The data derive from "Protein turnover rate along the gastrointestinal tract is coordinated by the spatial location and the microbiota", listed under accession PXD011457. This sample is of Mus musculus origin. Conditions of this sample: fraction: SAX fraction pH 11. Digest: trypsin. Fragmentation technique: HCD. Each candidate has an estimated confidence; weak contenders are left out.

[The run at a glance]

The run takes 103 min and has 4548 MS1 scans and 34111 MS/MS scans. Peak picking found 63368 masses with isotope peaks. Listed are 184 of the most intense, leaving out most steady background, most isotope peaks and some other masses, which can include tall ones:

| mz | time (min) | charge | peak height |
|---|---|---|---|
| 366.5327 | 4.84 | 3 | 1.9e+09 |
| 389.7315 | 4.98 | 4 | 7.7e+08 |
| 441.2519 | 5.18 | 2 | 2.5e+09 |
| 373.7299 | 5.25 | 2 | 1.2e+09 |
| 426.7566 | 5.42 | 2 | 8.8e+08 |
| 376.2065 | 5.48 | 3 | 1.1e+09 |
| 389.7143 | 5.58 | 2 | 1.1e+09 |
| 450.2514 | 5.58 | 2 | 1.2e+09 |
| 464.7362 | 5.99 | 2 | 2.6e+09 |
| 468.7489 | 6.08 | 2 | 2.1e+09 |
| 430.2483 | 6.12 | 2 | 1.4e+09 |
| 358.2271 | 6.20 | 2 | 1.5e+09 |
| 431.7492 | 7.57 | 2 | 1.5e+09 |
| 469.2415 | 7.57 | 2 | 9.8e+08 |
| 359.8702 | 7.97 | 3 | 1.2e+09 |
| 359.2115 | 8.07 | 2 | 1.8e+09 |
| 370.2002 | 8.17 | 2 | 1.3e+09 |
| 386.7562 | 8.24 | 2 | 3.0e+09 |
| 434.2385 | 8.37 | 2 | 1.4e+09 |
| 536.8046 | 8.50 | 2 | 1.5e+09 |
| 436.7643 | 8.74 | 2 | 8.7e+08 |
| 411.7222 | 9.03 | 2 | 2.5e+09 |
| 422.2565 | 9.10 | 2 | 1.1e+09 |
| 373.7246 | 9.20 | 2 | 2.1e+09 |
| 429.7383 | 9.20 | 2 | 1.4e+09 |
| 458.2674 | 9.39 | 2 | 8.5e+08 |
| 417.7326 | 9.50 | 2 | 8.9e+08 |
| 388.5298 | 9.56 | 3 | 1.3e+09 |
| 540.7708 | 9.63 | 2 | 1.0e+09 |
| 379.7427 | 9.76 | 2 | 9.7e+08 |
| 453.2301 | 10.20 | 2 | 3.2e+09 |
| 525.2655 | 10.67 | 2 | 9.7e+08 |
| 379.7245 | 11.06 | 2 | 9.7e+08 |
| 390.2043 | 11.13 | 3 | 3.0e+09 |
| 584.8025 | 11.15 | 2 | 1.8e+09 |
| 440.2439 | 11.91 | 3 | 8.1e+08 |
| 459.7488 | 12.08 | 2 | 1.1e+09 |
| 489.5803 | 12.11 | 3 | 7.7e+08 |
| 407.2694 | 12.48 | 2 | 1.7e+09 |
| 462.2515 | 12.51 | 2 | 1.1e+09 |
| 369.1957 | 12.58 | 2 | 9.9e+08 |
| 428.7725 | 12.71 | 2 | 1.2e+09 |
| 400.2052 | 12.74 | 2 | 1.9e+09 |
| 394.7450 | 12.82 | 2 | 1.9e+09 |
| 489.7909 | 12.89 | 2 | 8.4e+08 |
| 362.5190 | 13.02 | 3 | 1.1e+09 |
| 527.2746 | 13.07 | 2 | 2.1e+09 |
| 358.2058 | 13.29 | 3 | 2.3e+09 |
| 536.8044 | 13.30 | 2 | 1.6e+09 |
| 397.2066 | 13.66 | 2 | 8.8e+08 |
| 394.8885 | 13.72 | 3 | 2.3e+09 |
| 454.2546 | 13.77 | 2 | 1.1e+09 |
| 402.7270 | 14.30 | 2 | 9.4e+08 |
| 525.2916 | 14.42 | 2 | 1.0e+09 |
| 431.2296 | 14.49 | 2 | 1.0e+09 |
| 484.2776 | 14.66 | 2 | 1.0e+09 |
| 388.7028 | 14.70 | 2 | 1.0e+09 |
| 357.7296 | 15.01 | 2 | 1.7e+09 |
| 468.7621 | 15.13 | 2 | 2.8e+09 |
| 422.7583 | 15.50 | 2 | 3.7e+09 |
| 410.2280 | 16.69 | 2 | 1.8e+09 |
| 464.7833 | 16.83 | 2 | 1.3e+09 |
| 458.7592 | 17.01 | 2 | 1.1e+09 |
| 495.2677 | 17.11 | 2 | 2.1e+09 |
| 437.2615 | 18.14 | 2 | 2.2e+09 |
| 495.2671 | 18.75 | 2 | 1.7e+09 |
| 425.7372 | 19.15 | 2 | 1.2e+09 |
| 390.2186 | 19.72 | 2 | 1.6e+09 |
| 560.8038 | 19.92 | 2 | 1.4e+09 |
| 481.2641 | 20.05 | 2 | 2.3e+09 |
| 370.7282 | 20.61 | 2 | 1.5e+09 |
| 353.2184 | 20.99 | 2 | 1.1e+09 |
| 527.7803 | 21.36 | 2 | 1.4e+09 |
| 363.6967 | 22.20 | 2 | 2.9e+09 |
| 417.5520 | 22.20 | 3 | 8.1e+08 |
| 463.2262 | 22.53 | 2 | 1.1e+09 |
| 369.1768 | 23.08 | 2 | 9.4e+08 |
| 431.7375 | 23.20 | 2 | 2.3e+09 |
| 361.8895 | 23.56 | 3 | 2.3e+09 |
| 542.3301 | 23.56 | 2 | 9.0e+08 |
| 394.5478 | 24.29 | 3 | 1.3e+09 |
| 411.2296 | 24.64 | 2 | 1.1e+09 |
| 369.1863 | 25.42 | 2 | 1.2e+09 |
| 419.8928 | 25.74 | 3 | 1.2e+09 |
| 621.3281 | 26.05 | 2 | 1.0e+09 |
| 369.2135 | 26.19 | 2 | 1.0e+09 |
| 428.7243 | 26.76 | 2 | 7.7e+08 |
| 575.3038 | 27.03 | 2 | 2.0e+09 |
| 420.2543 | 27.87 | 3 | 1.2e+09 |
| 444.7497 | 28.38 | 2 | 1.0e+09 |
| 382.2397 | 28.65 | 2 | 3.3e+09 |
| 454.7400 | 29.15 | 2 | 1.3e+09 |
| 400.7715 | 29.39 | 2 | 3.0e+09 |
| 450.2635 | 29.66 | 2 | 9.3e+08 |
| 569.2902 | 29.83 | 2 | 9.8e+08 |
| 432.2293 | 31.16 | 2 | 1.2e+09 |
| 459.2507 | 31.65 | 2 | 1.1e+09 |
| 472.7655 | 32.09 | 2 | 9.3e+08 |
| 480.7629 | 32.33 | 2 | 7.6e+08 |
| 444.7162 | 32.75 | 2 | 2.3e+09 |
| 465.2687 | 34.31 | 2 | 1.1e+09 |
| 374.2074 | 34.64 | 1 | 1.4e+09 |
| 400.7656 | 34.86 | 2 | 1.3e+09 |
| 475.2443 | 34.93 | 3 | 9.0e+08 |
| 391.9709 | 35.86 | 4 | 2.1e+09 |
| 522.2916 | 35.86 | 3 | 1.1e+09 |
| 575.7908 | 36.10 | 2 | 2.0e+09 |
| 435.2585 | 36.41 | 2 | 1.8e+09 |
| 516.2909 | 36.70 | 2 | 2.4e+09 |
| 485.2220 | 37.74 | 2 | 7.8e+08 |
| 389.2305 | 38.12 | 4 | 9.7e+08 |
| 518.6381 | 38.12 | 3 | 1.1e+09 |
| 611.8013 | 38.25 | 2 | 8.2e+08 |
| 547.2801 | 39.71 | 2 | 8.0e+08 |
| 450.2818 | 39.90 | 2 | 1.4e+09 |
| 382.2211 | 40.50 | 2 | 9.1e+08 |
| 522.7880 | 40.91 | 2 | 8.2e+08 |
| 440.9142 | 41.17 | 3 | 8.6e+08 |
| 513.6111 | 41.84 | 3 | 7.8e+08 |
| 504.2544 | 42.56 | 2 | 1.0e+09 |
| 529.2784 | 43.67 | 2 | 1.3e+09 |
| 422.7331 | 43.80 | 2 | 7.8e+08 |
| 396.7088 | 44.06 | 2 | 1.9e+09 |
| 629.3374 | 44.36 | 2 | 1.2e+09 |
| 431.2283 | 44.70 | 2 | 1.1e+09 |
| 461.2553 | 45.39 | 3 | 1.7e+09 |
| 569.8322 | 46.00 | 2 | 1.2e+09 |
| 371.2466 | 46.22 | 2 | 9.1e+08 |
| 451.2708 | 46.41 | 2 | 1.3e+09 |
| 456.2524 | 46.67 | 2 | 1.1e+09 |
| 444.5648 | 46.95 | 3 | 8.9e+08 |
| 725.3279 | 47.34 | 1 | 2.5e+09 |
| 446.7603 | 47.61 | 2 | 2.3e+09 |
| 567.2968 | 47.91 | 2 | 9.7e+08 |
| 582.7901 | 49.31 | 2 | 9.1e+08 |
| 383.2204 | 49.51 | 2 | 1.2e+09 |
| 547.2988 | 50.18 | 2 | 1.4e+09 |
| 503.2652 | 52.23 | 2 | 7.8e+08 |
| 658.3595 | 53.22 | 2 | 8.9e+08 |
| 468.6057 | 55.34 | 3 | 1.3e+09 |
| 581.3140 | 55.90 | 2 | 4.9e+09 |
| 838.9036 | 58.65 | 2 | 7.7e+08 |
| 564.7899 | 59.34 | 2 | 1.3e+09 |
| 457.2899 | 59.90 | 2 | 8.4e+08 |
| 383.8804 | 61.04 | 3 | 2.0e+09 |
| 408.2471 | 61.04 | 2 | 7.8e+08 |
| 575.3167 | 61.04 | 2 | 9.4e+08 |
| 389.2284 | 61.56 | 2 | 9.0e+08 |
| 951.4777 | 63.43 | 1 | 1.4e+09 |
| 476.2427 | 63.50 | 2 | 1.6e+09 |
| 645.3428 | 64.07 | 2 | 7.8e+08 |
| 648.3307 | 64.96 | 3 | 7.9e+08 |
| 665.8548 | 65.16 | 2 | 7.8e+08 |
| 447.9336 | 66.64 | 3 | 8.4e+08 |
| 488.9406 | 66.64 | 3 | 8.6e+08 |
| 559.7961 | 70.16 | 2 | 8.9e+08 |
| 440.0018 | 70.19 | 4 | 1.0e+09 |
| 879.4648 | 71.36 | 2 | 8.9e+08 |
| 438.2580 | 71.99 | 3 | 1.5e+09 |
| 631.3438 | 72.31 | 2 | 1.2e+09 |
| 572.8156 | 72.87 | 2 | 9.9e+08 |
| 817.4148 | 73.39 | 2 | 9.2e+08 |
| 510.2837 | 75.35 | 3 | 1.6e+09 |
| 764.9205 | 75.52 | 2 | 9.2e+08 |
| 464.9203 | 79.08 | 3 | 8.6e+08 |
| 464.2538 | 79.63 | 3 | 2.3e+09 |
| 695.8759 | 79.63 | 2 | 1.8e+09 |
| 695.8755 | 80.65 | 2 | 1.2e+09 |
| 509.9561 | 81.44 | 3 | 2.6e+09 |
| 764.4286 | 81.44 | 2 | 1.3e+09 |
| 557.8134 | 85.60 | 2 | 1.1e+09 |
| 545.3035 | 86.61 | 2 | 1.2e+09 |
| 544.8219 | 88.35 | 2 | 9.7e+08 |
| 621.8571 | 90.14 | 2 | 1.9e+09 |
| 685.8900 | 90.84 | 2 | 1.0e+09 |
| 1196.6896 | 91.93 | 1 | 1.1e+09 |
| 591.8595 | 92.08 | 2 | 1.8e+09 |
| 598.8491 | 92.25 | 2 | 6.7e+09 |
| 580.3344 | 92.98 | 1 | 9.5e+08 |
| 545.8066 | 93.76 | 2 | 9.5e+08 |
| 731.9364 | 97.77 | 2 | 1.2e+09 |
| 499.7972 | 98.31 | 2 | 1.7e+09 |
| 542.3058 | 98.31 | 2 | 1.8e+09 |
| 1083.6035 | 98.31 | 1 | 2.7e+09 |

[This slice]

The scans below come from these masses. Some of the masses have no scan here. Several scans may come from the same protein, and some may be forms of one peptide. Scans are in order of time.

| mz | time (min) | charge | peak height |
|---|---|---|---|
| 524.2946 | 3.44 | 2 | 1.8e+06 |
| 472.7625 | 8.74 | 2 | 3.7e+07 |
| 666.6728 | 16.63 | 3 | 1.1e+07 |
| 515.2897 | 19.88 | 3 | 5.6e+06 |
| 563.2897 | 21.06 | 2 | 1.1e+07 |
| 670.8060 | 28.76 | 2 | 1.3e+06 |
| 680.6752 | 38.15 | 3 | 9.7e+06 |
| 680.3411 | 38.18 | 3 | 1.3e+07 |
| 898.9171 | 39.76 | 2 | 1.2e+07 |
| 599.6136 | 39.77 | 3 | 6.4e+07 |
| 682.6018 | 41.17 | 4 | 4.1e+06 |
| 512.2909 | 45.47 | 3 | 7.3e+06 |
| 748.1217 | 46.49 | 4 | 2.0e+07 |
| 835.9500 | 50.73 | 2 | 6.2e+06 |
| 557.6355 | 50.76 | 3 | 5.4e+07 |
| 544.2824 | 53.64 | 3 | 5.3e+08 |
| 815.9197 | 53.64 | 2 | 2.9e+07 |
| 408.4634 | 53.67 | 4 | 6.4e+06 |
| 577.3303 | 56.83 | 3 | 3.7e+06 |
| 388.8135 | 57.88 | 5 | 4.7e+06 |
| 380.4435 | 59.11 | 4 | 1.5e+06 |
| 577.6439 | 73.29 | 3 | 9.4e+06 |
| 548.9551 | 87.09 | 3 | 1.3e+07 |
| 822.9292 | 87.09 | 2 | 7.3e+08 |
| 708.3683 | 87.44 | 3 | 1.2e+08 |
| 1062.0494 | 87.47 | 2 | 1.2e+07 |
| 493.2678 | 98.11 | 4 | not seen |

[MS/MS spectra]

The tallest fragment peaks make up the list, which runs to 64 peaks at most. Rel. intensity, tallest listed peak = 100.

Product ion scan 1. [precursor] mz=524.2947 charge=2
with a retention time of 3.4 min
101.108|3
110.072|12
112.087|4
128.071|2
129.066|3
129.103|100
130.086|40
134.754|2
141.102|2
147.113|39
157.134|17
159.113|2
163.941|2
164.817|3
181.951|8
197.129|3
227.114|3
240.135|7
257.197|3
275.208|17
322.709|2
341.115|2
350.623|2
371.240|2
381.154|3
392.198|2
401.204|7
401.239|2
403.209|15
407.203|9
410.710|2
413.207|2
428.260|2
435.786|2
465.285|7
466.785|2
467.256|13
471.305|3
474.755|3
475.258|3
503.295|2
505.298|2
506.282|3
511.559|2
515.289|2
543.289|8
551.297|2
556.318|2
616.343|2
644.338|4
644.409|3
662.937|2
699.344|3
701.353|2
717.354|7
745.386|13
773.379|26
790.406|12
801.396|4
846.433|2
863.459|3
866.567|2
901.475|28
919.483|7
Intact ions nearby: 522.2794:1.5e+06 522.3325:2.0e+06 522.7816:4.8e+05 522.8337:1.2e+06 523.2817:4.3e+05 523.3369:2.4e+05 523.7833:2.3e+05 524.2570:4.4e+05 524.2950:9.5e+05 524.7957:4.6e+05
ID: ALSRDTEKK
Probability: 0.99
Runners-up: nothing close
Source protein: N-alpha-acetyltransferase 20 (Naa20, P61600)
Matched peaks:
147.113  y1 +K
275.208  y2 +K
505.298  y4 +TE
863.459  y7 +SRD
428.260  b4
543.289  b5 +D
644.338  b6 +T
773.379  b7 +E
901.475  b8 +K
129.103  y1-H2O
130.086  y1-NH3
257.197  y2-H2O
846.433  y7-NH3
157.134  a2
616.343  a6
745.386  a7
515.289  precursor-H2O++
101.108  imm K
112.087  imm R-NH3

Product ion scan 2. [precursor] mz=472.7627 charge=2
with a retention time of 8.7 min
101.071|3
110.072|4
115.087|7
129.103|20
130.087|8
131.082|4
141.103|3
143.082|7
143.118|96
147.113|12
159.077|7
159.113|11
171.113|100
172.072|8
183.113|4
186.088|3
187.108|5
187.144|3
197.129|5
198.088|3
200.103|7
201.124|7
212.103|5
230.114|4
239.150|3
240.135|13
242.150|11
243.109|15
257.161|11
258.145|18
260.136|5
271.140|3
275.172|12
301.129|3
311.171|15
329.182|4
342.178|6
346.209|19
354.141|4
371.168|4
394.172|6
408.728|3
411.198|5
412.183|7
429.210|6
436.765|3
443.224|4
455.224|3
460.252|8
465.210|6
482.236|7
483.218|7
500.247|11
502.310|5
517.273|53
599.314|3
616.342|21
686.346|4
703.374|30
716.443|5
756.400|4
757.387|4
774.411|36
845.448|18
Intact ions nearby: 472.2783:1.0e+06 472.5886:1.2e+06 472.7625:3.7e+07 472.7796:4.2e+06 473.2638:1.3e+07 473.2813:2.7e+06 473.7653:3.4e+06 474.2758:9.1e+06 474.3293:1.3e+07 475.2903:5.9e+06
ID: VAASVGNAQK
Probability: 0.99
Runners-up: nothing close
Source protein: PDZ and LIM domain protein 1 (Pdlim1, O70400)
Matched peaks:
147.113  y1 +K
275.172  y2 +Q
346.209  y3 +A
460.252  y4 +N
517.273  y5 +G
616.342  y6 +V
703.374  y7 +S
774.411  y8 +A
845.448  y9 +A
171.113  b2 +VA
242.150  b3 +A
329.182  b4 +S
599.314  b7 +VGN
129.103  y1-H2O
130.087  y1-NH3
257.161  y2-H2O
258.145  y2-NH3
443.224  y4-NH3
500.247  y5-NH3
686.346  y7-NH3
756.400  y8-H2O
757.387  y8-NH3
311.171  b4-H2O
143.118  a2
115.087  int(AA-CO)
131.082  int(AS-CO)
143.082  int(AA)
159.077  int(AS)
159.113  int(SV-CO)
172.072  int(GN)
186.088  int(NA)
187.108  int(SV)
200.103  int(AQ)
212.103  int(AAS-H2O)
230.114  int(AAS)
243.109  int(GNA)
271.140  int(VGN)
342.178  int(VGNA)
371.168  int(GNAQ)
101.071  imm Q

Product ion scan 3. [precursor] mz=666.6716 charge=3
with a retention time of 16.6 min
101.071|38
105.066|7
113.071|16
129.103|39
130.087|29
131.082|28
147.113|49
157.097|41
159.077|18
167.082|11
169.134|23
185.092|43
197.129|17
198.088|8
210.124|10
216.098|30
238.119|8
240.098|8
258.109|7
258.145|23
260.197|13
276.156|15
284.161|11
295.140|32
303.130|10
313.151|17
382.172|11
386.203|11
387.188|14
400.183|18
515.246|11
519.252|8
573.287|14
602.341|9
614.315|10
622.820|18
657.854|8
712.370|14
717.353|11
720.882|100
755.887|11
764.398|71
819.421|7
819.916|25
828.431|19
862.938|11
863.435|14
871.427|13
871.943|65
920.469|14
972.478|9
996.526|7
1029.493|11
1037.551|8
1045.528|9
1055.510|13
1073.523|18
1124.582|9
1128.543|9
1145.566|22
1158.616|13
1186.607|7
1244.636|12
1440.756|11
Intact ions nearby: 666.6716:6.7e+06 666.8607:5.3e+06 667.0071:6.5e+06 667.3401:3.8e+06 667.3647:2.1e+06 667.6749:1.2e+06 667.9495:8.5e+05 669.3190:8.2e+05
ID: GTPSQSPVVGRSQGQQQEK
Probability: 0.99
Runners-up: nothing close
Source protein: Arf-GAP domain and FG repeat-containing protein 1 (Agfg1, Q8K2K6)
Matched peaks:
147.113  y1 +K
276.156  y2 +E
717.353  y6
1145.566  y10
573.287  y10++
1244.636  y11 +V
622.820  y11++
1440.756  y13 +PV
720.882  y13++
764.398  y14++ +S
828.431  y15++ +Q
871.943  y16++ +S
920.469  y17++ +P
159.077  b2 +GT
129.103  y1-H2O
130.087  y1-NH3
258.145  y2-H2O
386.203  y3-H2O
387.188  y3-NH3
515.246  y4-NH3
1128.543  y10-NH3
712.370  y13-NH3++
755.887  y14-NH3++
819.421  y15-H2O++
819.916  y15-NH3++
862.938  y16-H2O++
863.435  y16-NH3++
238.119  b3-H2O
131.082  a2
157.097  int(VG)
167.082  int(PS-H2O)
169.134  int(PV-CO)
185.092  int(PS)
197.129  int(PV)
198.088  int(SQ-H2O)
216.098  int(SQ)
240.098  int(QE-H2O)
258.109  int(QE)
284.161  int(SPV)
295.140  int(PSQ-H2O)
303.130  int(SQS)
313.151  int(PSQ)
400.183  int(PSQS)
101.071  imm Q

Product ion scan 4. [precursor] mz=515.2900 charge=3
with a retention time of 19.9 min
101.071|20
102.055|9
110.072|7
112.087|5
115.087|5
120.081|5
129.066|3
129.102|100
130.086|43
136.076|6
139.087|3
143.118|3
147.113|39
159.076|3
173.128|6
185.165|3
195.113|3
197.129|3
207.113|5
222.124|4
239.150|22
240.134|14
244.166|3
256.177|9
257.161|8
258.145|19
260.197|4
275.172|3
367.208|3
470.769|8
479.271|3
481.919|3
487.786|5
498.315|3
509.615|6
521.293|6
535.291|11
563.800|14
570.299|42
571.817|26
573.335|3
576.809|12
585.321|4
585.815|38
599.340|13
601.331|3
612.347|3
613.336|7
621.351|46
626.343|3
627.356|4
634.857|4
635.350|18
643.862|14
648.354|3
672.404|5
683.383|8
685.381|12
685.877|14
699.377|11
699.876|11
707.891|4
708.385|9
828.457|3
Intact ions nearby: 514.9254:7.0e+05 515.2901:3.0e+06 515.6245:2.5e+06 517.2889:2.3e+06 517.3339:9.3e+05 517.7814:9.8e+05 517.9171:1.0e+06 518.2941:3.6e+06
ID: VRQADITRETVQK
Probability: 0.99
Runners-up: nothing close
Source protein: Late secretory pathway protein AVL9 homolog (Avl9, Q80U56)
Matched peaks:
147.113  y1 +K
275.172  y2 +Q
487.786  y8++
256.177  b2 +VR
570.299  b5 +QAD
683.383  b6 +I
470.769  b8++ +TR
535.291  b9++ +E
585.815  b10++ +T
635.350  b11++ +V
699.377  b12++ +Q
129.102  y1-H2O
130.086  y1-NH3
257.161  y2-H2O
258.145  y2-NH3
479.271  y8-NH3++
571.817  y10-H2O++
239.150  b2-NH3
120.081  b2-NH3++
367.208  b3-NH3
576.809  b10-H2O++
626.343  b11-H2O++
509.615  precursor-NH3+++
101.071  imm Q
102.055  imm E
112.087  imm R-NH3
699.876  b12++ isotope

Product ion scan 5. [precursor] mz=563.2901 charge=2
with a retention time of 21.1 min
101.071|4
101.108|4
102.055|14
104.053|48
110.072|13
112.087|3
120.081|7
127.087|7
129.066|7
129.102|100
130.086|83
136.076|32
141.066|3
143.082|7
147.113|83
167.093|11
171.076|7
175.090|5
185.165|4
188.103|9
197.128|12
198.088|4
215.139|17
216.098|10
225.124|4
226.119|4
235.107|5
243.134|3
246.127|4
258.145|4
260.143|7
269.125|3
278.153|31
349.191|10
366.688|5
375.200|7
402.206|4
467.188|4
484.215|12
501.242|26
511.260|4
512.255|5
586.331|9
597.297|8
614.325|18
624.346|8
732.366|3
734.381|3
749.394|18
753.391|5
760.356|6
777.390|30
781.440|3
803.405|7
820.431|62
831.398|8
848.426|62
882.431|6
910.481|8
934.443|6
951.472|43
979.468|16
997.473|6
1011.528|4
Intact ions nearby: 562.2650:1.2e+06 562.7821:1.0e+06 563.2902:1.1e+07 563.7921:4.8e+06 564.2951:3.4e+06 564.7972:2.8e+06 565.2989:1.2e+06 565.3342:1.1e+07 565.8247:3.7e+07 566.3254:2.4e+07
ID: NTERIYAMK
Probability: 0.99
Runners-up: nothing close
Source protein: Serine/threonine-protein kinase MRCK beta (Cdc42bpb, Q7TT50)
Matched peaks:
147.113  y1 +K
278.153  y2 +M
349.191  y3 +A
512.255  y4 +Y
781.440  y6 +RI
910.481  y7 +E
1011.528  y8 +T
216.098  b2 +NT
501.242  b4 +ER
614.325  b5 +I
777.390  b6 +Y
848.426  b7 +A
979.468  b8 +M
129.102  y1-H2O
130.086  y1-NH3
260.143  y2-H2O
198.088  b2-H2O
484.215  b4-NH3
597.297  b5-NH3
760.356  b6-NH3
831.398  b7-NH3
188.103  a2
586.331  a5
749.394  a6
820.431  a7
951.472  a8
235.107  int(YA)
101.108  imm K
102.055  imm E
104.053  imm M
112.087  imm R-NH3
136.076  imm Y

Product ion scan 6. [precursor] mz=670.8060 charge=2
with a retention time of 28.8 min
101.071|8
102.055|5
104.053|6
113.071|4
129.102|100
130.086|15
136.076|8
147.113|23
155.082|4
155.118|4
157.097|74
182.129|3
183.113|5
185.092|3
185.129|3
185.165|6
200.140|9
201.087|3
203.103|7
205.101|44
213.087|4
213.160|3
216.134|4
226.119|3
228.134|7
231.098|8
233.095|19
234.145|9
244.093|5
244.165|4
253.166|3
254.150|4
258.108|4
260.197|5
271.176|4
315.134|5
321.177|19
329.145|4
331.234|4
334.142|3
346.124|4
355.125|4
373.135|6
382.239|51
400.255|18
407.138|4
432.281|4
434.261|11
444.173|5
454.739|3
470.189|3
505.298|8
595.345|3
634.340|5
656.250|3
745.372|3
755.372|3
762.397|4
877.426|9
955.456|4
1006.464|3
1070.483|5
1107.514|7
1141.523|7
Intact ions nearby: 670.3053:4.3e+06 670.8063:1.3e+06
ID: no confident match

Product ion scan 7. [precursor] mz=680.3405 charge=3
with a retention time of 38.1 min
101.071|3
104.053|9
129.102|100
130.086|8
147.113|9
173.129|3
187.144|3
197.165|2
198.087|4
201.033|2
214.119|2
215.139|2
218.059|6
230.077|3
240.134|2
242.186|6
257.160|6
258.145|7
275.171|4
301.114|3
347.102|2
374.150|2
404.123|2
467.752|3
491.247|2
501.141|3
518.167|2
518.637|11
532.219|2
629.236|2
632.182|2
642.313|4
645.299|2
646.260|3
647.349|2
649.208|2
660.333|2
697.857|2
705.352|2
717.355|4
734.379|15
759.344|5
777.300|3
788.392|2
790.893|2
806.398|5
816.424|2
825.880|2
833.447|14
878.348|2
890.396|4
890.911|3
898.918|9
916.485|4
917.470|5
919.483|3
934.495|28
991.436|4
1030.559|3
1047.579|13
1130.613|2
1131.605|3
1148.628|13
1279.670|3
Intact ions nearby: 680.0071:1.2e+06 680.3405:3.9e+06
ID: IKGC(cam)ADNMTLTVSRSEQK at M+1
Probability: 0.99
Runners-up: nothing close
Source protein: PDZ and LIM domain protein 1 (Pdlim1, O70400)
Matched peaks:
147.113  y1 +K
275.171  y2 +Q
491.247  y4 +SE
647.349  y5 +R
734.379  y6 +S
833.447  y7 +V
934.495  y8 +T
467.752  y8++
1047.579  y9 +L
1148.628  y10 +T
1279.670  y11 +M
898.918  y16++
642.313  y17+++ +K
242.186  b2 +IK
645.299  b6
759.344  b7 +N
991.436  b9 +MT
129.102  y1-H2O
130.086  y1-NH3
257.160  y2-H2O
258.145  y2-NH3
717.355  y6-NH3
816.424  y7-NH3
916.485  y8-H2O
917.470  y8-NH3
1030.559  y9-NH3
1130.613  y10-H2O
1131.605  y10-NH3
187.144  int(TL-CO)
215.139  int(TL)
218.059  int(GC(cam))
230.077  int(DN)
301.114  int(ADN)
347.102  int(C(cam)AD)
404.123  int(GC(cam)AD)
101.071  imm Q
104.053  imm M

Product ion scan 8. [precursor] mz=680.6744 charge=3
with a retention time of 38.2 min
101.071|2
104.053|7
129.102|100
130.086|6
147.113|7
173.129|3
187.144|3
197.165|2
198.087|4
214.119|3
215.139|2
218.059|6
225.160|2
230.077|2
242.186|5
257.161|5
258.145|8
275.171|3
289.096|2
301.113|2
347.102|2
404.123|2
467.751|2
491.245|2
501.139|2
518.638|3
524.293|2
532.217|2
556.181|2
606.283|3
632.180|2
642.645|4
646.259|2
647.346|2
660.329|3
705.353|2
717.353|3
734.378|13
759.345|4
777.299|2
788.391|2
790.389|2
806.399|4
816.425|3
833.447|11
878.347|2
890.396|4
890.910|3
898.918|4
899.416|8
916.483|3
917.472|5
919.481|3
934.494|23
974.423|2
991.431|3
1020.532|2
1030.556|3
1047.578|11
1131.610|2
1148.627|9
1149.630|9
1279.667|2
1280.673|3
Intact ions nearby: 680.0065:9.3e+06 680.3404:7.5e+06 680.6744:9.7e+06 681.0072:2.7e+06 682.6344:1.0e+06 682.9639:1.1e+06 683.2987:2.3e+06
ID: IKGC(cam)ADNMTLTVSRSEQK at M+2
Probability: 0.99
Runners-up: nothing close
Source protein: PDZ and LIM domain protein 1 (Pdlim1, O70400)
Matched peaks:
147.113  y1 +K
275.171  y2 +Q
491.245  y4 +SE
647.346  y5 +R
734.378  y6 +S
833.447  y7 +V
934.494  y8 +T
467.751  y8++
1047.578  y9 +L
524.293  y9++
1148.627  y10 +T
1279.667  y11 +M
790.389  y14++ +ADN
898.918  y16++ +GC(cam)
242.186  b2 +IK
759.345  b7
991.431  b9 +MT
129.102  y1-H2O
130.086  y1-NH3
257.161  y2-H2O
258.145  y2-NH3
717.353  y6-NH3
816.425  y7-NH3
916.483  y8-H2O
917.472  y8-NH3
1030.556  y9-NH3
225.160  b2-NH3
187.144  int(TL-CO)
215.139  int(TL)
218.059  int(GC(cam))
230.077  int(DN)
289.096  int(GC(cam)A)
301.113  int(ADN)
347.102  int(C(cam)AD)
404.123  int(GC(cam)AD)
101.071  imm Q
104.053  imm M
899.416  y16++ isotope
1149.630  y10 isotope
1280.673  y11 isotope

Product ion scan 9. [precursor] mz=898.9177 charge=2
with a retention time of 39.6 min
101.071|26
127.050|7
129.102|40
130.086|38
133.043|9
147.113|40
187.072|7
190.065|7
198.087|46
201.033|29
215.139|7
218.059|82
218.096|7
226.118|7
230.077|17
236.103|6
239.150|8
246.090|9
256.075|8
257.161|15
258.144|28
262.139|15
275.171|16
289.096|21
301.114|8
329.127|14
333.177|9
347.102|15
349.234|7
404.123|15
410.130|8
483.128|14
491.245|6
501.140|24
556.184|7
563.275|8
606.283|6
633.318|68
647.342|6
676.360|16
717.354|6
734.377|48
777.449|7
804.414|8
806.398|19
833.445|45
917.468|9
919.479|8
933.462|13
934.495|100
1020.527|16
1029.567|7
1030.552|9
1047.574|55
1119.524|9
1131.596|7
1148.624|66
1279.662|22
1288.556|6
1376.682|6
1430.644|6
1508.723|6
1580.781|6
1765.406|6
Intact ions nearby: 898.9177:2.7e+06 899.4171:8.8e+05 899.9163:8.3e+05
ID: GC(cam)ADNMTLTVSRSEQK
Probability: 0.99
Runners-up: nothing close
Source protein: PDZ and LIM domain protein 1 (Pdlim1, O70400)
Matched peaks:
147.113  y1 +K
275.171  y2 +Q
491.245  y4 +SE
647.342  y5 +R
734.377  y6 +S
833.445  y7 +V
934.495  y8 +T
1047.574  y9 +L
1148.624  y10 +T
1279.662  y11 +M
1508.723  y13 +DN
218.059  b2 +GC(cam)
289.096  b3 +A
404.123  b4 +D
129.102  y1-H2O
130.086  y1-NH3
257.161  y2-H2O
258.144  y2-NH3
717.354  y6-NH3
917.468  y8-NH3
1029.567  y9-H2O
1030.552  y9-NH3
1131.596  y10-NH3
1376.682  y12-NH3
501.140  b5-NH3
190.065  a2
187.072  int(AD)
215.139  int(TL)
218.096  int(NM-CO)
230.077  int(DN)
246.090  int(NM)
301.114  int(ADN)
347.102  int(C(cam)AD)
101.071  imm Q
133.043  imm C(cam)

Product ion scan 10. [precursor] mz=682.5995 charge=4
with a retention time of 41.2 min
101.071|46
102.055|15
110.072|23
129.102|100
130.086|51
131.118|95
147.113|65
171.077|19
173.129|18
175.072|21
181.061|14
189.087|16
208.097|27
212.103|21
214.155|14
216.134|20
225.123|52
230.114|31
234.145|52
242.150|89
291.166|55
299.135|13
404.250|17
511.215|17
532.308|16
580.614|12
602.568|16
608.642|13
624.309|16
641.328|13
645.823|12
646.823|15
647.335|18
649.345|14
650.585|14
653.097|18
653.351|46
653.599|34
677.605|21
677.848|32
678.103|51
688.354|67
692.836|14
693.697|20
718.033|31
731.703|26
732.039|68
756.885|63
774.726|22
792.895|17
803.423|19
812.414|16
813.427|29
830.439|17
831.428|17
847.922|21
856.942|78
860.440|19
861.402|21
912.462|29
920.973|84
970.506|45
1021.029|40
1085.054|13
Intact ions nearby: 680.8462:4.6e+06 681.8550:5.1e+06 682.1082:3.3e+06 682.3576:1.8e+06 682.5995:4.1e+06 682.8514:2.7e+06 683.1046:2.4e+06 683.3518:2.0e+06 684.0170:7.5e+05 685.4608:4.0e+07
ID: LQESTQTVQSLHGSTRALGNSNRDK
Probability: 0.90
Runners-up: nothing close
Source protein: Serine/threonine-protein kinase MRCK beta (Cdc42bpb, Q7TT50)
Matched peaks:
147.113  y1 +K
688.354  y13++
756.885  y14++ +H
813.427  y15++ +L
856.942  y16++ +S
920.973  y17++ +Q
970.506  y18++ +V
647.335  y18+++
1021.029  y19++ +T
1085.054  y20++ +Q
242.150  b2 +LQ
129.102  y1-H2O
130.086  y1-NH3
912.462  y17-NH3++
225.123  b2-NH3
214.155  a2
678.103  precursor-H2O++++
171.077  int(ST-H2O)
189.087  int(ST)
212.103  int(TQ-H2O)
230.114  int(TQ)
101.071  imm Q
102.055  imm E
110.072  imm H

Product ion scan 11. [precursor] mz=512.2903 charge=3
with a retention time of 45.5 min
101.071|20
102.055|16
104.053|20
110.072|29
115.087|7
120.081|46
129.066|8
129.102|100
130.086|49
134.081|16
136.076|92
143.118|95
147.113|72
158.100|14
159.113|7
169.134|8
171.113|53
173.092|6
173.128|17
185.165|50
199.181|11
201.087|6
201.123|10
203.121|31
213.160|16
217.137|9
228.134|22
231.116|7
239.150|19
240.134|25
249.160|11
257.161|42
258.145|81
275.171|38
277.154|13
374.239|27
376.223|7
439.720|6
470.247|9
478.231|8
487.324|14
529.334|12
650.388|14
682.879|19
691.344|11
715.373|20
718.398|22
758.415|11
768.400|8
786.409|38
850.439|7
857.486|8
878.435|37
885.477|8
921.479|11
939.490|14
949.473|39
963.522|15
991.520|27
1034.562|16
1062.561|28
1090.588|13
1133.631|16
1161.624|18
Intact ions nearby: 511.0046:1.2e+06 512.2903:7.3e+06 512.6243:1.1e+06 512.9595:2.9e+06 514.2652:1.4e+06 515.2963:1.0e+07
ID: VAAERATSVYLVQK
Probability: 0.99
Runners-up: nothing close
Source protein: DIS3-like exonuclease 2 (Dis3l2, Q8CI75)
Matched peaks:
147.113  y1 +K
275.171  y2 +Q
374.239  y3 +V
487.324  y4 +L
650.388  y5 +Y
682.879  y12++
718.398  y13++ +A
171.113  b2 +VA
786.409  b8
885.477  b9 +V
1161.624  b11 +YL
129.102  y1-H2O
130.086  y1-NH3
257.161  y2-H2O
258.145  y2-NH3
768.400  b8-H2O
143.118  a2
758.415  a8
857.486  a9
1133.631  a11
173.092  int(AT)
185.165  int(LV-CO)
201.087  int(AE)
213.160  int(LV)
228.134  int(VQ)
249.160  int(YL-CO)
277.154  int(YL)
376.223  int(VYL)
101.071  imm Q
102.055  imm E
136.076  imm Y

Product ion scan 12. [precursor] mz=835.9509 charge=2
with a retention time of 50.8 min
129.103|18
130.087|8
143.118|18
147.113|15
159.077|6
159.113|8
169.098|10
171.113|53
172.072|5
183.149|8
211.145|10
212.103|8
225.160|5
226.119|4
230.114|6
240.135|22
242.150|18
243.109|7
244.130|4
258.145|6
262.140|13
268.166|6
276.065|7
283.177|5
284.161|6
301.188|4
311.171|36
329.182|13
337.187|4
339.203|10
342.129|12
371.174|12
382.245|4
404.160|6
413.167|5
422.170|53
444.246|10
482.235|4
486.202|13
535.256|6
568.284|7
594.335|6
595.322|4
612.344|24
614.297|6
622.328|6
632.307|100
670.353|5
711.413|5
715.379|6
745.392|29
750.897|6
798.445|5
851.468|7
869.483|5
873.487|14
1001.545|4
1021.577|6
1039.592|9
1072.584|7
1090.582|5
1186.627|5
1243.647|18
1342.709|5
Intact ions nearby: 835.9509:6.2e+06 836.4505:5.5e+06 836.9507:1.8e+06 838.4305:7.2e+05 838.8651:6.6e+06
Against scan 2, the neutral mass is about 726.38 Da heavier. The peaks in common include scan 2's b2, b3, b4 and y1. Moved by the same mass: scan 2's y2 to 1001.545 (y8 here), y3 to 1072.584 (y9 here), y4 to 1186.627 (y10 here), y5 to 1243.647 (y11 here), y6 to 1342.709 (y12 here).
ID: VAASVGNAQKLPIC(cam)DK
Probability: 0.99
Runners-up: nothing close
Source protein: PDZ and LIM domain protein 1 (Pdlim1, O70400)
Matched peaks:
147.113  y1 +K
262.140  y2 +D
422.170  y3 +C(cam)
535.256  y4 +I
632.307  y5 +P
745.392  y6 +L
873.487  y7 +K
1001.545  y8 +Q
1072.584  y9 +A
1186.627  y10 +N
1243.647  y11 +G
622.328  y11++
1342.709  y12 +V
715.379  y13++ +S
750.897  y14++ +A
171.113  b2 +VA
242.150  b3 +A
329.182  b4 +S
670.353  b8
1039.592  b11 +QKL
129.103  y1-H2O
130.087  y1-NH3
244.130  y2-H2O
404.160  y3-H2O
614.297  y5-H2O
311.171  b4-H2O
1021.577  b11-H2O
143.118  a2
301.188  a4
159.077  int(AS)
172.072  int(GN)
183.149  int(LP-CO)
211.145  int(LP)
212.103  int(AAS-H2O)
230.114  int(AAS)
240.135  int(ASV-H2O)
243.109  int(GNA)
258.145  int(ASV)
276.065  int(C(cam)D)
371.174  int(PIC(cam))
486.202  int(PIC(cam)D)

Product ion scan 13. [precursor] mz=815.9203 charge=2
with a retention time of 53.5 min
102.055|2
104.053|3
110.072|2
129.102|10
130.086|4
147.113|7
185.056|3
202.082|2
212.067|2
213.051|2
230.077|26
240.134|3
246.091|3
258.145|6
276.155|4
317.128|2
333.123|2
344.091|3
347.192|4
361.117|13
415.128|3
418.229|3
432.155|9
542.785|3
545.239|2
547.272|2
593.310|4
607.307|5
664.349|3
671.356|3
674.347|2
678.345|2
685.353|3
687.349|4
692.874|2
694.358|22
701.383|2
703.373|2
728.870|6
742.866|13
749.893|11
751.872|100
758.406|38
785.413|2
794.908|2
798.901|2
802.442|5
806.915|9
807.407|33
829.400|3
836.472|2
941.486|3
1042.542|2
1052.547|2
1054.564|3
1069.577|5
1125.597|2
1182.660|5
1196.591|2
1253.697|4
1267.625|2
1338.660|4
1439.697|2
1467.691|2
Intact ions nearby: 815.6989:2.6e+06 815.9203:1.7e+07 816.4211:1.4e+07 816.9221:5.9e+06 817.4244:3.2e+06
ID: DNMALQRVREAAEK
Probability: 0.99
Runners-up: nothing close
Source protein: Stress-70 protein, mitochondrial (Hspa9, P38647)
Matched peaks:
147.113  y1 +K
276.155  y2 +E
347.192  y3 +A
418.229  y4 +A
547.272  y5 +E
703.373  y6 +R
802.442  y7 +V
701.383  y12++
758.406  y13++ +N
230.077  b2 +DN
361.117  b3 +M
432.155  b4 +A
545.239  b5 +L
829.400  b7 +QR
542.785  b9++ +VR
607.307  b10++ +E
678.345  b12++ +AA
742.866  b13++ +E
129.102  y1-H2O
130.086  y1-NH3
258.145  y2-H2O
785.413  y7-NH3
1069.577  y9-NH3
1182.660  y10-NH3
1253.697  y11-NH3
692.874  y12-NH3++
749.893  y13-NH3++
212.067  b2-H2O
213.051  b2-NH3
344.091  b3-NH3
415.128  b4-NH3
1196.591  b10-NH3
1267.625  b11-NH3
1338.660  b12-NH3
1467.691  b13-NH3
202.082  a2
333.123  a3
806.915  precursor-H2O++
807.407  precursor-NH3++
246.091  int(NM)
317.128  int(NMA)
102.055  imm E
104.053  imm M

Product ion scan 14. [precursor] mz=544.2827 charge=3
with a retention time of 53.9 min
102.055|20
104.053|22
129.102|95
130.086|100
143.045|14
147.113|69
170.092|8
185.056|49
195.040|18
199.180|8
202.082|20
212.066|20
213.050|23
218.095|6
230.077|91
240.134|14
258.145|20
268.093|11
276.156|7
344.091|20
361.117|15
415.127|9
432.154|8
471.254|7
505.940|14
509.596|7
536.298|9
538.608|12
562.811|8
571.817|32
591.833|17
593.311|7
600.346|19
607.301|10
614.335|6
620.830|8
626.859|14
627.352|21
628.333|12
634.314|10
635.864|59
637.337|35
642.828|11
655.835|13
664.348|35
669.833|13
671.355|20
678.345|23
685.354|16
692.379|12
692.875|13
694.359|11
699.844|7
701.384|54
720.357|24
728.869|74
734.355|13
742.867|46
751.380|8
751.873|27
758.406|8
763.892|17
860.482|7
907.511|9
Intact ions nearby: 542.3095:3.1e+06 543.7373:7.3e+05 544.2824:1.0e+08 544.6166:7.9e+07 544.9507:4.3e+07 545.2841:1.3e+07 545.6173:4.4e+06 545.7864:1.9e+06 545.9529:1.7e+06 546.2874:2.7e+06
Same neutral mass as scan 13, in a different charge state and at about the same time. Shared peaks include scan 13's b3, b4, b12++, b13++, y1, y2, y12++ and y13++.
ID: DNMALQRVREAAEK
Probability: 0.99
Runners-up: nothing close
Source protein: Stress-70 protein, mitochondrial (Hspa9, P38647)
Matched peaks:
147.113  y1 +K
276.156  y2 +E
600.346  y10++
635.864  y11++ +A
701.384  y12++ +M
758.406  y13++ +N
505.940  y13+++
230.077  b2 +DN
361.117  b3 +M
432.154  b4 +A
642.828  b11++
678.345  b12++ +A
742.867  b13++ +E
129.102  y1-H2O
130.086  y1-NH3
258.145  y2-H2O
591.833  y10-NH3++
626.859  y11-H2O++
627.352  y11-NH3++
692.379  y12-H2O++
692.875  y12-NH3++
212.066  b2-H2O
213.050  b2-NH3
344.091  b3-NH3
415.127  b4-NH3
634.314  b11-NH3++
669.833  b12-NH3++
734.355  b13-NH3++
202.082  a2
538.608  precursor-NH3+++
102.055  imm E
104.053  imm M

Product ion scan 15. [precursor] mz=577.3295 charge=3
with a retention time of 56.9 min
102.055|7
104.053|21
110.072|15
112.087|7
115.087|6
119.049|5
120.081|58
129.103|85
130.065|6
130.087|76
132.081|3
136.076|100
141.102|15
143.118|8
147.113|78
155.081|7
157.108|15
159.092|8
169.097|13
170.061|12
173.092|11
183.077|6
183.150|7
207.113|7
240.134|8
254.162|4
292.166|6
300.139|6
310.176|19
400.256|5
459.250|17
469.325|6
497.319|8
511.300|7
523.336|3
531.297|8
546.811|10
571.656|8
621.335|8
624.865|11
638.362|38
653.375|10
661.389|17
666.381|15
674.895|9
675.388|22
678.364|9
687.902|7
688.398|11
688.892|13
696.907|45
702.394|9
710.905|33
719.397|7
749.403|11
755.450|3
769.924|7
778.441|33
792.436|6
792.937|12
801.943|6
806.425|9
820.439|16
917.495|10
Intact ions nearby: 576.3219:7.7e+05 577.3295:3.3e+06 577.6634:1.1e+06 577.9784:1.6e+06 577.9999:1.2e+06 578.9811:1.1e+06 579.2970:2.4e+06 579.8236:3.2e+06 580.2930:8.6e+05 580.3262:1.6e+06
ID: RPLGVDVQRGIGTAYK
Probability: 0.99
Runners-up: nothing close
Source protein: Serine/threonine-protein kinase MRCK beta (Cdc42bpb, Q7TT50)
Matched peaks:
147.113  y1 +K
310.176  y2 +Y
546.811  y10++
254.162  b2 +RP
523.336  b5 +LGV
638.362  b6 +D
511.300  b9++ +VQR
624.865  b12++ +GIG
675.388  b13++ +T
710.905  b14++ +A
792.436  b15++ +Y
129.103  y1-H2O
130.087  y1-NH3
292.166  y2-H2O
778.441  y15-H2O++
621.335  b6-NH3
531.297  b10-NH3++
666.381  b13-H2O++
702.394  b14-NH3++
571.656  precursor-NH3+++
155.081  int(TA-H2O)
173.092  int(TA)
112.087  imm R-NH3
136.076  imm Y
792.937  b15++ isotope

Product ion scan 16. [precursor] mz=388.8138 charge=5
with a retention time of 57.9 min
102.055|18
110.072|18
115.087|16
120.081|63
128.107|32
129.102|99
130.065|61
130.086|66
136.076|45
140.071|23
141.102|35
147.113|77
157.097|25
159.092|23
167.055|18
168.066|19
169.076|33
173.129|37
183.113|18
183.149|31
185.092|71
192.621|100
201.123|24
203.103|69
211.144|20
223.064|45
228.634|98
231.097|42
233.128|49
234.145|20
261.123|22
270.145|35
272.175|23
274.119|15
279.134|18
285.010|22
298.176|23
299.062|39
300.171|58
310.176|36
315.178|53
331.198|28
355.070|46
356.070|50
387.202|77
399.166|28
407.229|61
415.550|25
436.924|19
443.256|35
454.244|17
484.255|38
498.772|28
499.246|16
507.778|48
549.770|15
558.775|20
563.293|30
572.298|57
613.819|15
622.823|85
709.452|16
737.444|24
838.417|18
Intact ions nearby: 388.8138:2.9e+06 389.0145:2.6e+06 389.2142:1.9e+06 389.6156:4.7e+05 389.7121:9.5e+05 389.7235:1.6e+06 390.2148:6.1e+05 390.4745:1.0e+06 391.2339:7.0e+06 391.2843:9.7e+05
ID: IWSPLVTEEGKRHPYK
Probability: 0.99
Runners-up: nothing close
Source protein: PDZ and LIM domain protein 1 (Pdlim1, O70400)
Matched peaks:
147.113  y1 +K
310.176  y2 +Y
407.229  y3 +P
443.256  y7++
507.778  y8++ +E
572.298  y9++ +E
622.823  y10++ +T
415.550  y10+++
300.171  b2 +IW
387.202  b3 +S
484.255  b4 +P
129.102  y1-H2O
130.086  y1-NH3
498.772  y8-H2O++
563.293  y9-H2O++
613.819  y10-H2O++
272.175  a2
298.176  int(SPL)
102.055  imm E
110.072  imm H
136.076  imm Y
159.092  imm W

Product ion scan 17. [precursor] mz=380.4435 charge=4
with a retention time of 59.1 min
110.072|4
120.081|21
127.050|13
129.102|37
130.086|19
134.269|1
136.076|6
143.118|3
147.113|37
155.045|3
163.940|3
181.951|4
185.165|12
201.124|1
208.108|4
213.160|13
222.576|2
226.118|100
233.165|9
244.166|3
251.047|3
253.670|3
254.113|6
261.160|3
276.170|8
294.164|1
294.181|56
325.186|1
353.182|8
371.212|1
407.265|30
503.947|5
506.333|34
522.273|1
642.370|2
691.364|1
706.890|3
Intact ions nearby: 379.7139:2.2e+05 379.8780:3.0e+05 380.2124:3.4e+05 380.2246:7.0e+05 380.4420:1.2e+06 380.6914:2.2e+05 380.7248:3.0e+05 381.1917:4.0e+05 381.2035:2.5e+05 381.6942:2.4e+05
ID: unknown

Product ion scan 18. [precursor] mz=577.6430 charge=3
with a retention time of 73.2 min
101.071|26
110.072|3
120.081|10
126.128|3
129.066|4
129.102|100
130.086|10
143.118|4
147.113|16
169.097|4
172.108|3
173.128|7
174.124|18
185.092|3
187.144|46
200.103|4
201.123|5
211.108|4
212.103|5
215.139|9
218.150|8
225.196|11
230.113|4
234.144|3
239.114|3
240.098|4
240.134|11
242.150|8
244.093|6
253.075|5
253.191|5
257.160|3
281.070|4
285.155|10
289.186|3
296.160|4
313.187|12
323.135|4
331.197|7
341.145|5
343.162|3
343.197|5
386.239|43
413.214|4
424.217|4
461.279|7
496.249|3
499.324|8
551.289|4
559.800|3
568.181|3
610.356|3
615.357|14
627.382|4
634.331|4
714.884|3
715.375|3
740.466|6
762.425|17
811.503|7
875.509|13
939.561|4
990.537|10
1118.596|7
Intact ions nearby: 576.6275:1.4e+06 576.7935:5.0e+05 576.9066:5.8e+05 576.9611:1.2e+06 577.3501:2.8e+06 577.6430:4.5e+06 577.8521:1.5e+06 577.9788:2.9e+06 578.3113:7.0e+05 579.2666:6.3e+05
ID: (cam)-VQQTVQDLFGRAPSK
Probability: 0.75
Runners-up: nothing close
Source protein: Stress-70 protein, mitochondrial (Hspa9, P38647), if the peptide is right
Matched peaks:
147.113  y1 +K
234.144  y2 +S
331.197  y3 +P
615.357  y6 +GRA
762.425  y7 +F
875.509  y8 +L
990.537  y9 +D
1118.596  y10 +Q
559.800  y10++
285.155  b2 +(cam)-VQ
413.214  b3 +Q
130.086  y1-NH3
313.187  y3-H2O
551.289  y10-NH3++
714.884  y13-H2O++
715.375  y13-NH3++
496.249  b4-H2O
129.102  a1
257.160  a2
169.097  int(AP)
173.128  int(TV-CO)
185.092  int(PS)
201.123  int(TV)
212.103  int(QT-H2O)
230.113  int(QT)
244.093  int(QD)
343.162  int(VQD)
101.071  imm Q
120.081  imm F

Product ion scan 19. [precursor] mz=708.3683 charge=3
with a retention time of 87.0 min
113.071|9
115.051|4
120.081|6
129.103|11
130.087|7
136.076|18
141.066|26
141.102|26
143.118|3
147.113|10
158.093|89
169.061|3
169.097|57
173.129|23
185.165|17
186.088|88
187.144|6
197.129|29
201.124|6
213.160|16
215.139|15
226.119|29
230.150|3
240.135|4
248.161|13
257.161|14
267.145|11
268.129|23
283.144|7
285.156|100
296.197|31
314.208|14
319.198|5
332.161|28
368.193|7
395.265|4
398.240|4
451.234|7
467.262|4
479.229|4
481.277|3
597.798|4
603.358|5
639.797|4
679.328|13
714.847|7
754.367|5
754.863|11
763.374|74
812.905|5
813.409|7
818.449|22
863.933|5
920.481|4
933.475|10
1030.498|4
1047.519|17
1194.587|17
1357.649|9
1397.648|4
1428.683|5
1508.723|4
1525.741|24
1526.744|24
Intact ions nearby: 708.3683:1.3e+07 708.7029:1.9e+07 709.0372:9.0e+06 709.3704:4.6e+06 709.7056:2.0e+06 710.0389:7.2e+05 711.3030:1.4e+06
ID: NAVITVPAYFNDSQRQATK
Probability: 0.99
Runners-up: nothing close
Source protein: Stress-70 protein, mitochondrial (Hspa9, P38647) (or a close relative)
Matched peaks:
147.113  y1 +K
248.161  y2 +T
319.198  y3 +A
603.358  y5 +RQ
818.449  y7 +SQ
933.475  y8 +D
1047.519  y9 +N
1194.587  y10 +F
597.798  y10++
1357.649  y11 +Y
679.328  y11++
1428.683  y12 +A
714.847  y12++
1525.741  y13 +P
763.374  y13++
812.905  y14++ +V
186.088  b2 +NA
285.156  b3 +V
398.240  b4 +I
129.103  y1-H2O
130.087  y1-NH3
230.150  y2-H2O
1030.498  y9-NH3
1508.723  y13-NH3
754.367  y13-H2O++
754.863  y13-NH3++
169.061  b2-NH3
267.145  b3-H2O
268.129  b3-NH3
481.277  b5-H2O
158.093  a2
257.161  a3
141.102  int(PA-CO)
169.097  int(PA)
173.129  int(TV-CO)
185.165  int(VI-CO)
187.144  int(IT-CO)
197.129  int(VP)
201.124  int(TV)
213.160  int(VI)
215.139  int(IT)
296.197  int(VIT-H2O)
314.208  int(VIT)
332.161  int(PAY)
479.229  int(PAYF)
120.081  imm F
136.076  imm Y
813.409  y14++ isotope
1526.744  y13 isotope

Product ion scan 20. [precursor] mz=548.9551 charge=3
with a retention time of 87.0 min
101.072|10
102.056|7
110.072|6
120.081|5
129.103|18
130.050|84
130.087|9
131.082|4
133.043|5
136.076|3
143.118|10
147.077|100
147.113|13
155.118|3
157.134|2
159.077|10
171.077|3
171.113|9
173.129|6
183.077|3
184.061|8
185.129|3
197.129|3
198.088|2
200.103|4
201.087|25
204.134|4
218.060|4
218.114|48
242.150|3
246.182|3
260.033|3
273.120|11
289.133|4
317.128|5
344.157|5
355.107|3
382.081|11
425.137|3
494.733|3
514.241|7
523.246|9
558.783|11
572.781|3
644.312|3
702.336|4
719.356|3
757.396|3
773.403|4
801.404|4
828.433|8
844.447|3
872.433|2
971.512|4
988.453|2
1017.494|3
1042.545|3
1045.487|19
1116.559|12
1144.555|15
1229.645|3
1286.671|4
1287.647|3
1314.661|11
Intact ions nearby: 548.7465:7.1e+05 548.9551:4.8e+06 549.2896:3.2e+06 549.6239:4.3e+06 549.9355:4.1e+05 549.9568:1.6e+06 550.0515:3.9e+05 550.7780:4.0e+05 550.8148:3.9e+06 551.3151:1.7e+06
ID: TGNAGSRLAC(cam)GVIGIAQ
Probability: 0.99
Runners-up: nothing close
Source protein: Superoxide dismutase [Cu-Zn] (Sod1, P08228)
Matched peaks:
147.077  y1 +Q
218.114  y2 +A
159.077  b2 +TG
273.120  b3 +N
344.157  b4 +A
644.312  b7 +GSR
757.396  b8 +L
828.433  b9 +A
494.733  b10++ +C(cam)
1045.487  b11 +G
523.246  b11++
1144.555  b12 +V
572.781  b12++
1314.661  b14 +IG
130.050  y1-NH3
200.103  y2-H2O
201.087  y2-NH3
514.241  b11-H2O++
131.082  a2
1017.494  a11
1116.559  a12
1286.671  a14
143.118  int(IG-CO)
157.134  int(LA-CO)
171.113  int(IG)
185.129  int(LA)
218.060  int(C(cam)G)
242.150  int(GIA)
317.128  int(C(cam)GV)
101.072  imm Q
133.043  imm C(cam)

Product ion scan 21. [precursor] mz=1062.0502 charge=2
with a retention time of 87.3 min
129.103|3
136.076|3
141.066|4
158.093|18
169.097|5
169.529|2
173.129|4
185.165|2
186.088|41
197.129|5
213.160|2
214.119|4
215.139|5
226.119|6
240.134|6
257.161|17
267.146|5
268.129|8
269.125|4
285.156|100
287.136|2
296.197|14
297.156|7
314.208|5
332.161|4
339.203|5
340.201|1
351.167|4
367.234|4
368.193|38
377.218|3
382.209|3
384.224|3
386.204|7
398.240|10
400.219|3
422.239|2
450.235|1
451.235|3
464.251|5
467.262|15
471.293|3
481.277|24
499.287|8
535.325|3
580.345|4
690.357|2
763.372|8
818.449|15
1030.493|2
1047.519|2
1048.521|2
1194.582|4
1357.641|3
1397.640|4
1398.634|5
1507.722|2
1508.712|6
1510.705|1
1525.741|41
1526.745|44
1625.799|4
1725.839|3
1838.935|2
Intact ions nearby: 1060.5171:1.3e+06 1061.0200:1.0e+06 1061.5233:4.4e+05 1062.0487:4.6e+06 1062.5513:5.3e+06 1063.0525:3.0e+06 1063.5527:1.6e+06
Same neutral mass as scan 19, in a different charge state and at about the same time. The peaks in common include scan 19's b3, b4, y7, y9, y10, y11, y13 and y13++.
ID: NAVITVPAYFNDSQRQATK
Probability: 0.99
Runners-up: nothing close
Source protein: Stress-70 protein, mitochondrial (Hspa9, P38647) (or a close relative)
Matched peaks:
818.449  y7
1047.519  y9 +ND
1194.582  y10 +F
1357.641  y11 +Y
1525.741  y13 +PA
763.372  y13++
1725.839  y15 +TV
1838.935  y16 +I
186.088  b2 +NA
285.156  b3 +V
398.240  b4 +I
499.287  b5 +T
129.103  y1-H2O
1030.493  y9-NH3
1507.722  y13-H2O
1508.712  y13-NH3
267.146  b3-H2O
268.129  b3-NH3
481.277  b5-H2O
580.345  b6-H2O
158.093  a2
257.161  a3
471.293  a5
169.097  int(PA)
185.165  int(VI-CO)
197.129  int(VP)
213.160  int(VI)
215.139  int(IT)
296.197  int(VIT-H2O)
314.208  int(VIT)
332.161  int(PAY)
136.076  imm Y
1048.521  y9 isotope
1526.745  y13 isotope

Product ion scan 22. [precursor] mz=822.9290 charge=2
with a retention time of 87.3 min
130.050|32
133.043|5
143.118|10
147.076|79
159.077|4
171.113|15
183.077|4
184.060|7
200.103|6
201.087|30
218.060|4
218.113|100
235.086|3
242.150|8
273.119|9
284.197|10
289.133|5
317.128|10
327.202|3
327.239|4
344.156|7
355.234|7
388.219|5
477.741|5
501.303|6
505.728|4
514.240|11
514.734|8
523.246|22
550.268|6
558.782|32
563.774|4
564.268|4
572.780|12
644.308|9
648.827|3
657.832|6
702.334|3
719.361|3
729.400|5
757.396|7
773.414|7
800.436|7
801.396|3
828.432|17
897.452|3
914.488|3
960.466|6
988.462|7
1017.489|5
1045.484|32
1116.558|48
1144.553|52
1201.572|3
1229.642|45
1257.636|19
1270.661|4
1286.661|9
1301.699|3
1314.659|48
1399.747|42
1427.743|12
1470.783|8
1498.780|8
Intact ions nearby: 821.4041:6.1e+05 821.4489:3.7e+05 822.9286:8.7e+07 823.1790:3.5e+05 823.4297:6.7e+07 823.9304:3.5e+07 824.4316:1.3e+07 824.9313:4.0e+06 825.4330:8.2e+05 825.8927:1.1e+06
The same neutral mass as scan 20, at another charge and at about the same time. The peaks in common include scan 20's b9, b11, b11++, b12, b12++, b14, y1 and y2.
ID: TGNAGSRLAC(cam)GVIGIAQ
Probability: 0.99
Runners-up: nothing close
Source protein: Superoxide dismutase [Cu-Zn] (Sod1, P08228)
Matched peaks:
147.076  y1 +Q
218.113  y2 +A
388.219  y4 +GI
501.303  y5 +I
1301.699  y13
159.077  b2 +TG
273.119  b3 +N
344.156  b4 +A
644.308  b7 +GSR
757.396  b8 +L
828.432  b9 +A
988.462  b10 +C(cam)
1045.484  b11 +G
523.246  b11++
1144.553  b12 +V
572.780  b12++
1257.636  b13 +I
1314.659  b14 +G
657.832  b14++
1427.743  b15 +I
1498.780  b16 +A
130.050  y1-NH3
200.103  y2-H2O
201.087  y2-NH3
514.240  b11-H2O++
514.734  b11-NH3++
563.774  b12-H2O++
564.268  b12-NH3++
648.827  b14-H2O++
729.400  a8
800.436  a9
960.466  a10
1017.489  a11
1116.558  a12
1229.642  a13
1286.661  a14
1399.747  a15
1470.783  a16
143.118  int(IG-CO)
171.113  int(IG)
218.060  int(C(cam)G)
242.150  int(GIA)
284.197  int(IGI)
317.128  int(C(cam)GV)
327.202  int(GVIG)
355.234  int(IGIA)
133.043  imm C(cam)

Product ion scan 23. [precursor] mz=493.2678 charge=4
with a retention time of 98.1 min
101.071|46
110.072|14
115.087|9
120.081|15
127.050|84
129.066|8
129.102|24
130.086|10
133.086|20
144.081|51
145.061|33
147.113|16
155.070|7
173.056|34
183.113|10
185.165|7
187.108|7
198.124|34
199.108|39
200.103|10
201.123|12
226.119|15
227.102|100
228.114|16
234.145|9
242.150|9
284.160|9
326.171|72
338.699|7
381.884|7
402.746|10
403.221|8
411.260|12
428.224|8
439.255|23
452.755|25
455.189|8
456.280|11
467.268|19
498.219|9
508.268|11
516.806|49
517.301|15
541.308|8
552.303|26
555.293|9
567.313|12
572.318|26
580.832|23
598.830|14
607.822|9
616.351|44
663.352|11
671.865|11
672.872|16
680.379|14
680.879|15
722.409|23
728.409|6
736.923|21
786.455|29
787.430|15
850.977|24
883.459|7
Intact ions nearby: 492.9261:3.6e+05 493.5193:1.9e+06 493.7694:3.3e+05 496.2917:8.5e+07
ID: GDPEVLQAQVERIMTRK
Probability: 0.99
Runners-up: nothing close
Source protein: Transient receptor potential cation channel subfamily M member 4 (Trpm4, Q7TN37)
Matched peaks:
147.113  y1 +K
402.746  y6++
467.268  y7++ +E
516.806  y8++ +V
580.832  y9++ +Q
616.351  y10++ +A
680.379  y11++ +Q
736.923  y12++ +L
786.455  y13++ +V
850.977  y14++ +E
173.056  b2 +GD
498.219  b5 +PEV
129.102  y1-H2O
130.086  y1-NH3
572.318  y9-NH3++
671.865  y11-NH3++
728.409  y12-NH3++
145.061  a2
326.171  int(PEV)
439.255  int(PEVL)
567.313  int(PEVLQ)
101.071  imm Q
680.879  y11++ isotope

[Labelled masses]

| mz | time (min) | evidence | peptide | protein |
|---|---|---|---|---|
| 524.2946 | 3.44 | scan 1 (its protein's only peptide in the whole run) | ALSRDTEKK | Naa20 (rests on one peptide) |
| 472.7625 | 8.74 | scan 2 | VAASVGNAQK | Pdlim1 |
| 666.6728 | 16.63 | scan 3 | GTPSQSPVVGRSQGQQQEK | Agfg1 |
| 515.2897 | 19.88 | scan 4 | VRQADITRETVQK | Avl9 |
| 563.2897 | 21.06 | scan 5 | NTERIYAMK | Cdc42bpb |
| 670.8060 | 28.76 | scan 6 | no label | - |
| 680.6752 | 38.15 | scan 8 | IKGC(cam)ADNMTLTVSRSEQK at M+2 | Pdlim1 |
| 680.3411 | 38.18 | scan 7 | IKGC(cam)ADNMTLTVSRSEQK at M+1 | Pdlim1 |
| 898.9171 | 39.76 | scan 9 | GC(cam)ADNMTLTVSRSEQK | Pdlim1 |
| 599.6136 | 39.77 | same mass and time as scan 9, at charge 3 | GC(cam)ADNMTLTVSRSEQK | Pdlim1 |
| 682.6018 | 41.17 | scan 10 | LQESTQTVQSLHGSTRALGNSNRDK | Cdc42bpb |
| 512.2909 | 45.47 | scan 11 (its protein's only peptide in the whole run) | VAAERATSVYLVQK | Dis3l2 (rests on one peptide) |
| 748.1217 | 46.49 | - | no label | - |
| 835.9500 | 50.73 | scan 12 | VAASVGNAQKLPIC(cam)DK | Pdlim1 |
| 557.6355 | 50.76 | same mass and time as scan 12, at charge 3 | VAASVGNAQKLPIC(cam)DK | Pdlim1 |
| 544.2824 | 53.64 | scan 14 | DNMALQRVREAAEK | Hspa9 |
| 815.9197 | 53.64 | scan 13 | DNMALQRVREAAEK | Hspa9 |
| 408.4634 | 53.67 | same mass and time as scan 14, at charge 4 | DNMALQRVREAAEK | Hspa9 |
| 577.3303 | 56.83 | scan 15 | RPLGVDVQRGIGTAYK | Cdc42bpb |
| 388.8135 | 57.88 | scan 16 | IWSPLVTEEGKRHPYK | Pdlim1 |
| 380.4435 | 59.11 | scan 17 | no label | - |
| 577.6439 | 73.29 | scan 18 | (cam)-VQQTVQDLFGRAPSK (uncertain) | Hspa9, if the peptide is right |
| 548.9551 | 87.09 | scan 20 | TGNAGSRLAC(cam)GVIGIAQ | Sod1 |
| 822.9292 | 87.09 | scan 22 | TGNAGSRLAC(cam)GVIGIAQ | Sod1 |
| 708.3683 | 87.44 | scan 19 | NAVITVPAYFNDSQRQATK | Hspa9 (or a close relative) |
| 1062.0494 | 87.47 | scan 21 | NAVITVPAYFNDSQRQATK | Hspa9 (or a close relative) |
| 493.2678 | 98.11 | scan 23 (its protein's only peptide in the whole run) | GDPEVLQAQVERIMTRK | Trpm4 (rests on one peptide) |

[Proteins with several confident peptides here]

- Scans 2, 7, 8, 9, 12 and 16: 5 peptides of PDZ and LIM domain protein 1 (Pdlim1, O70400). These scans cover residues 70-103 and 245-260 of its 327 residues.
- Scans 5, 10 and 15: 3 peptides of Serine/threonine-protein kinase MRCK beta (Cdc42bpb, Q7TT50). These scans cover residues 97-105, 461-485 and 1085-1100 of its 1713 residues.
- Scans 13, 14, 19 and 21: 2 peptides of Stress-70 protein, mitochondrial (Hspa9, P38647). These scans cover residues 188-206 and 301-314 of its 679 residues. 1 of the peptides could also come from a close relative. Scan 18 may belong here too.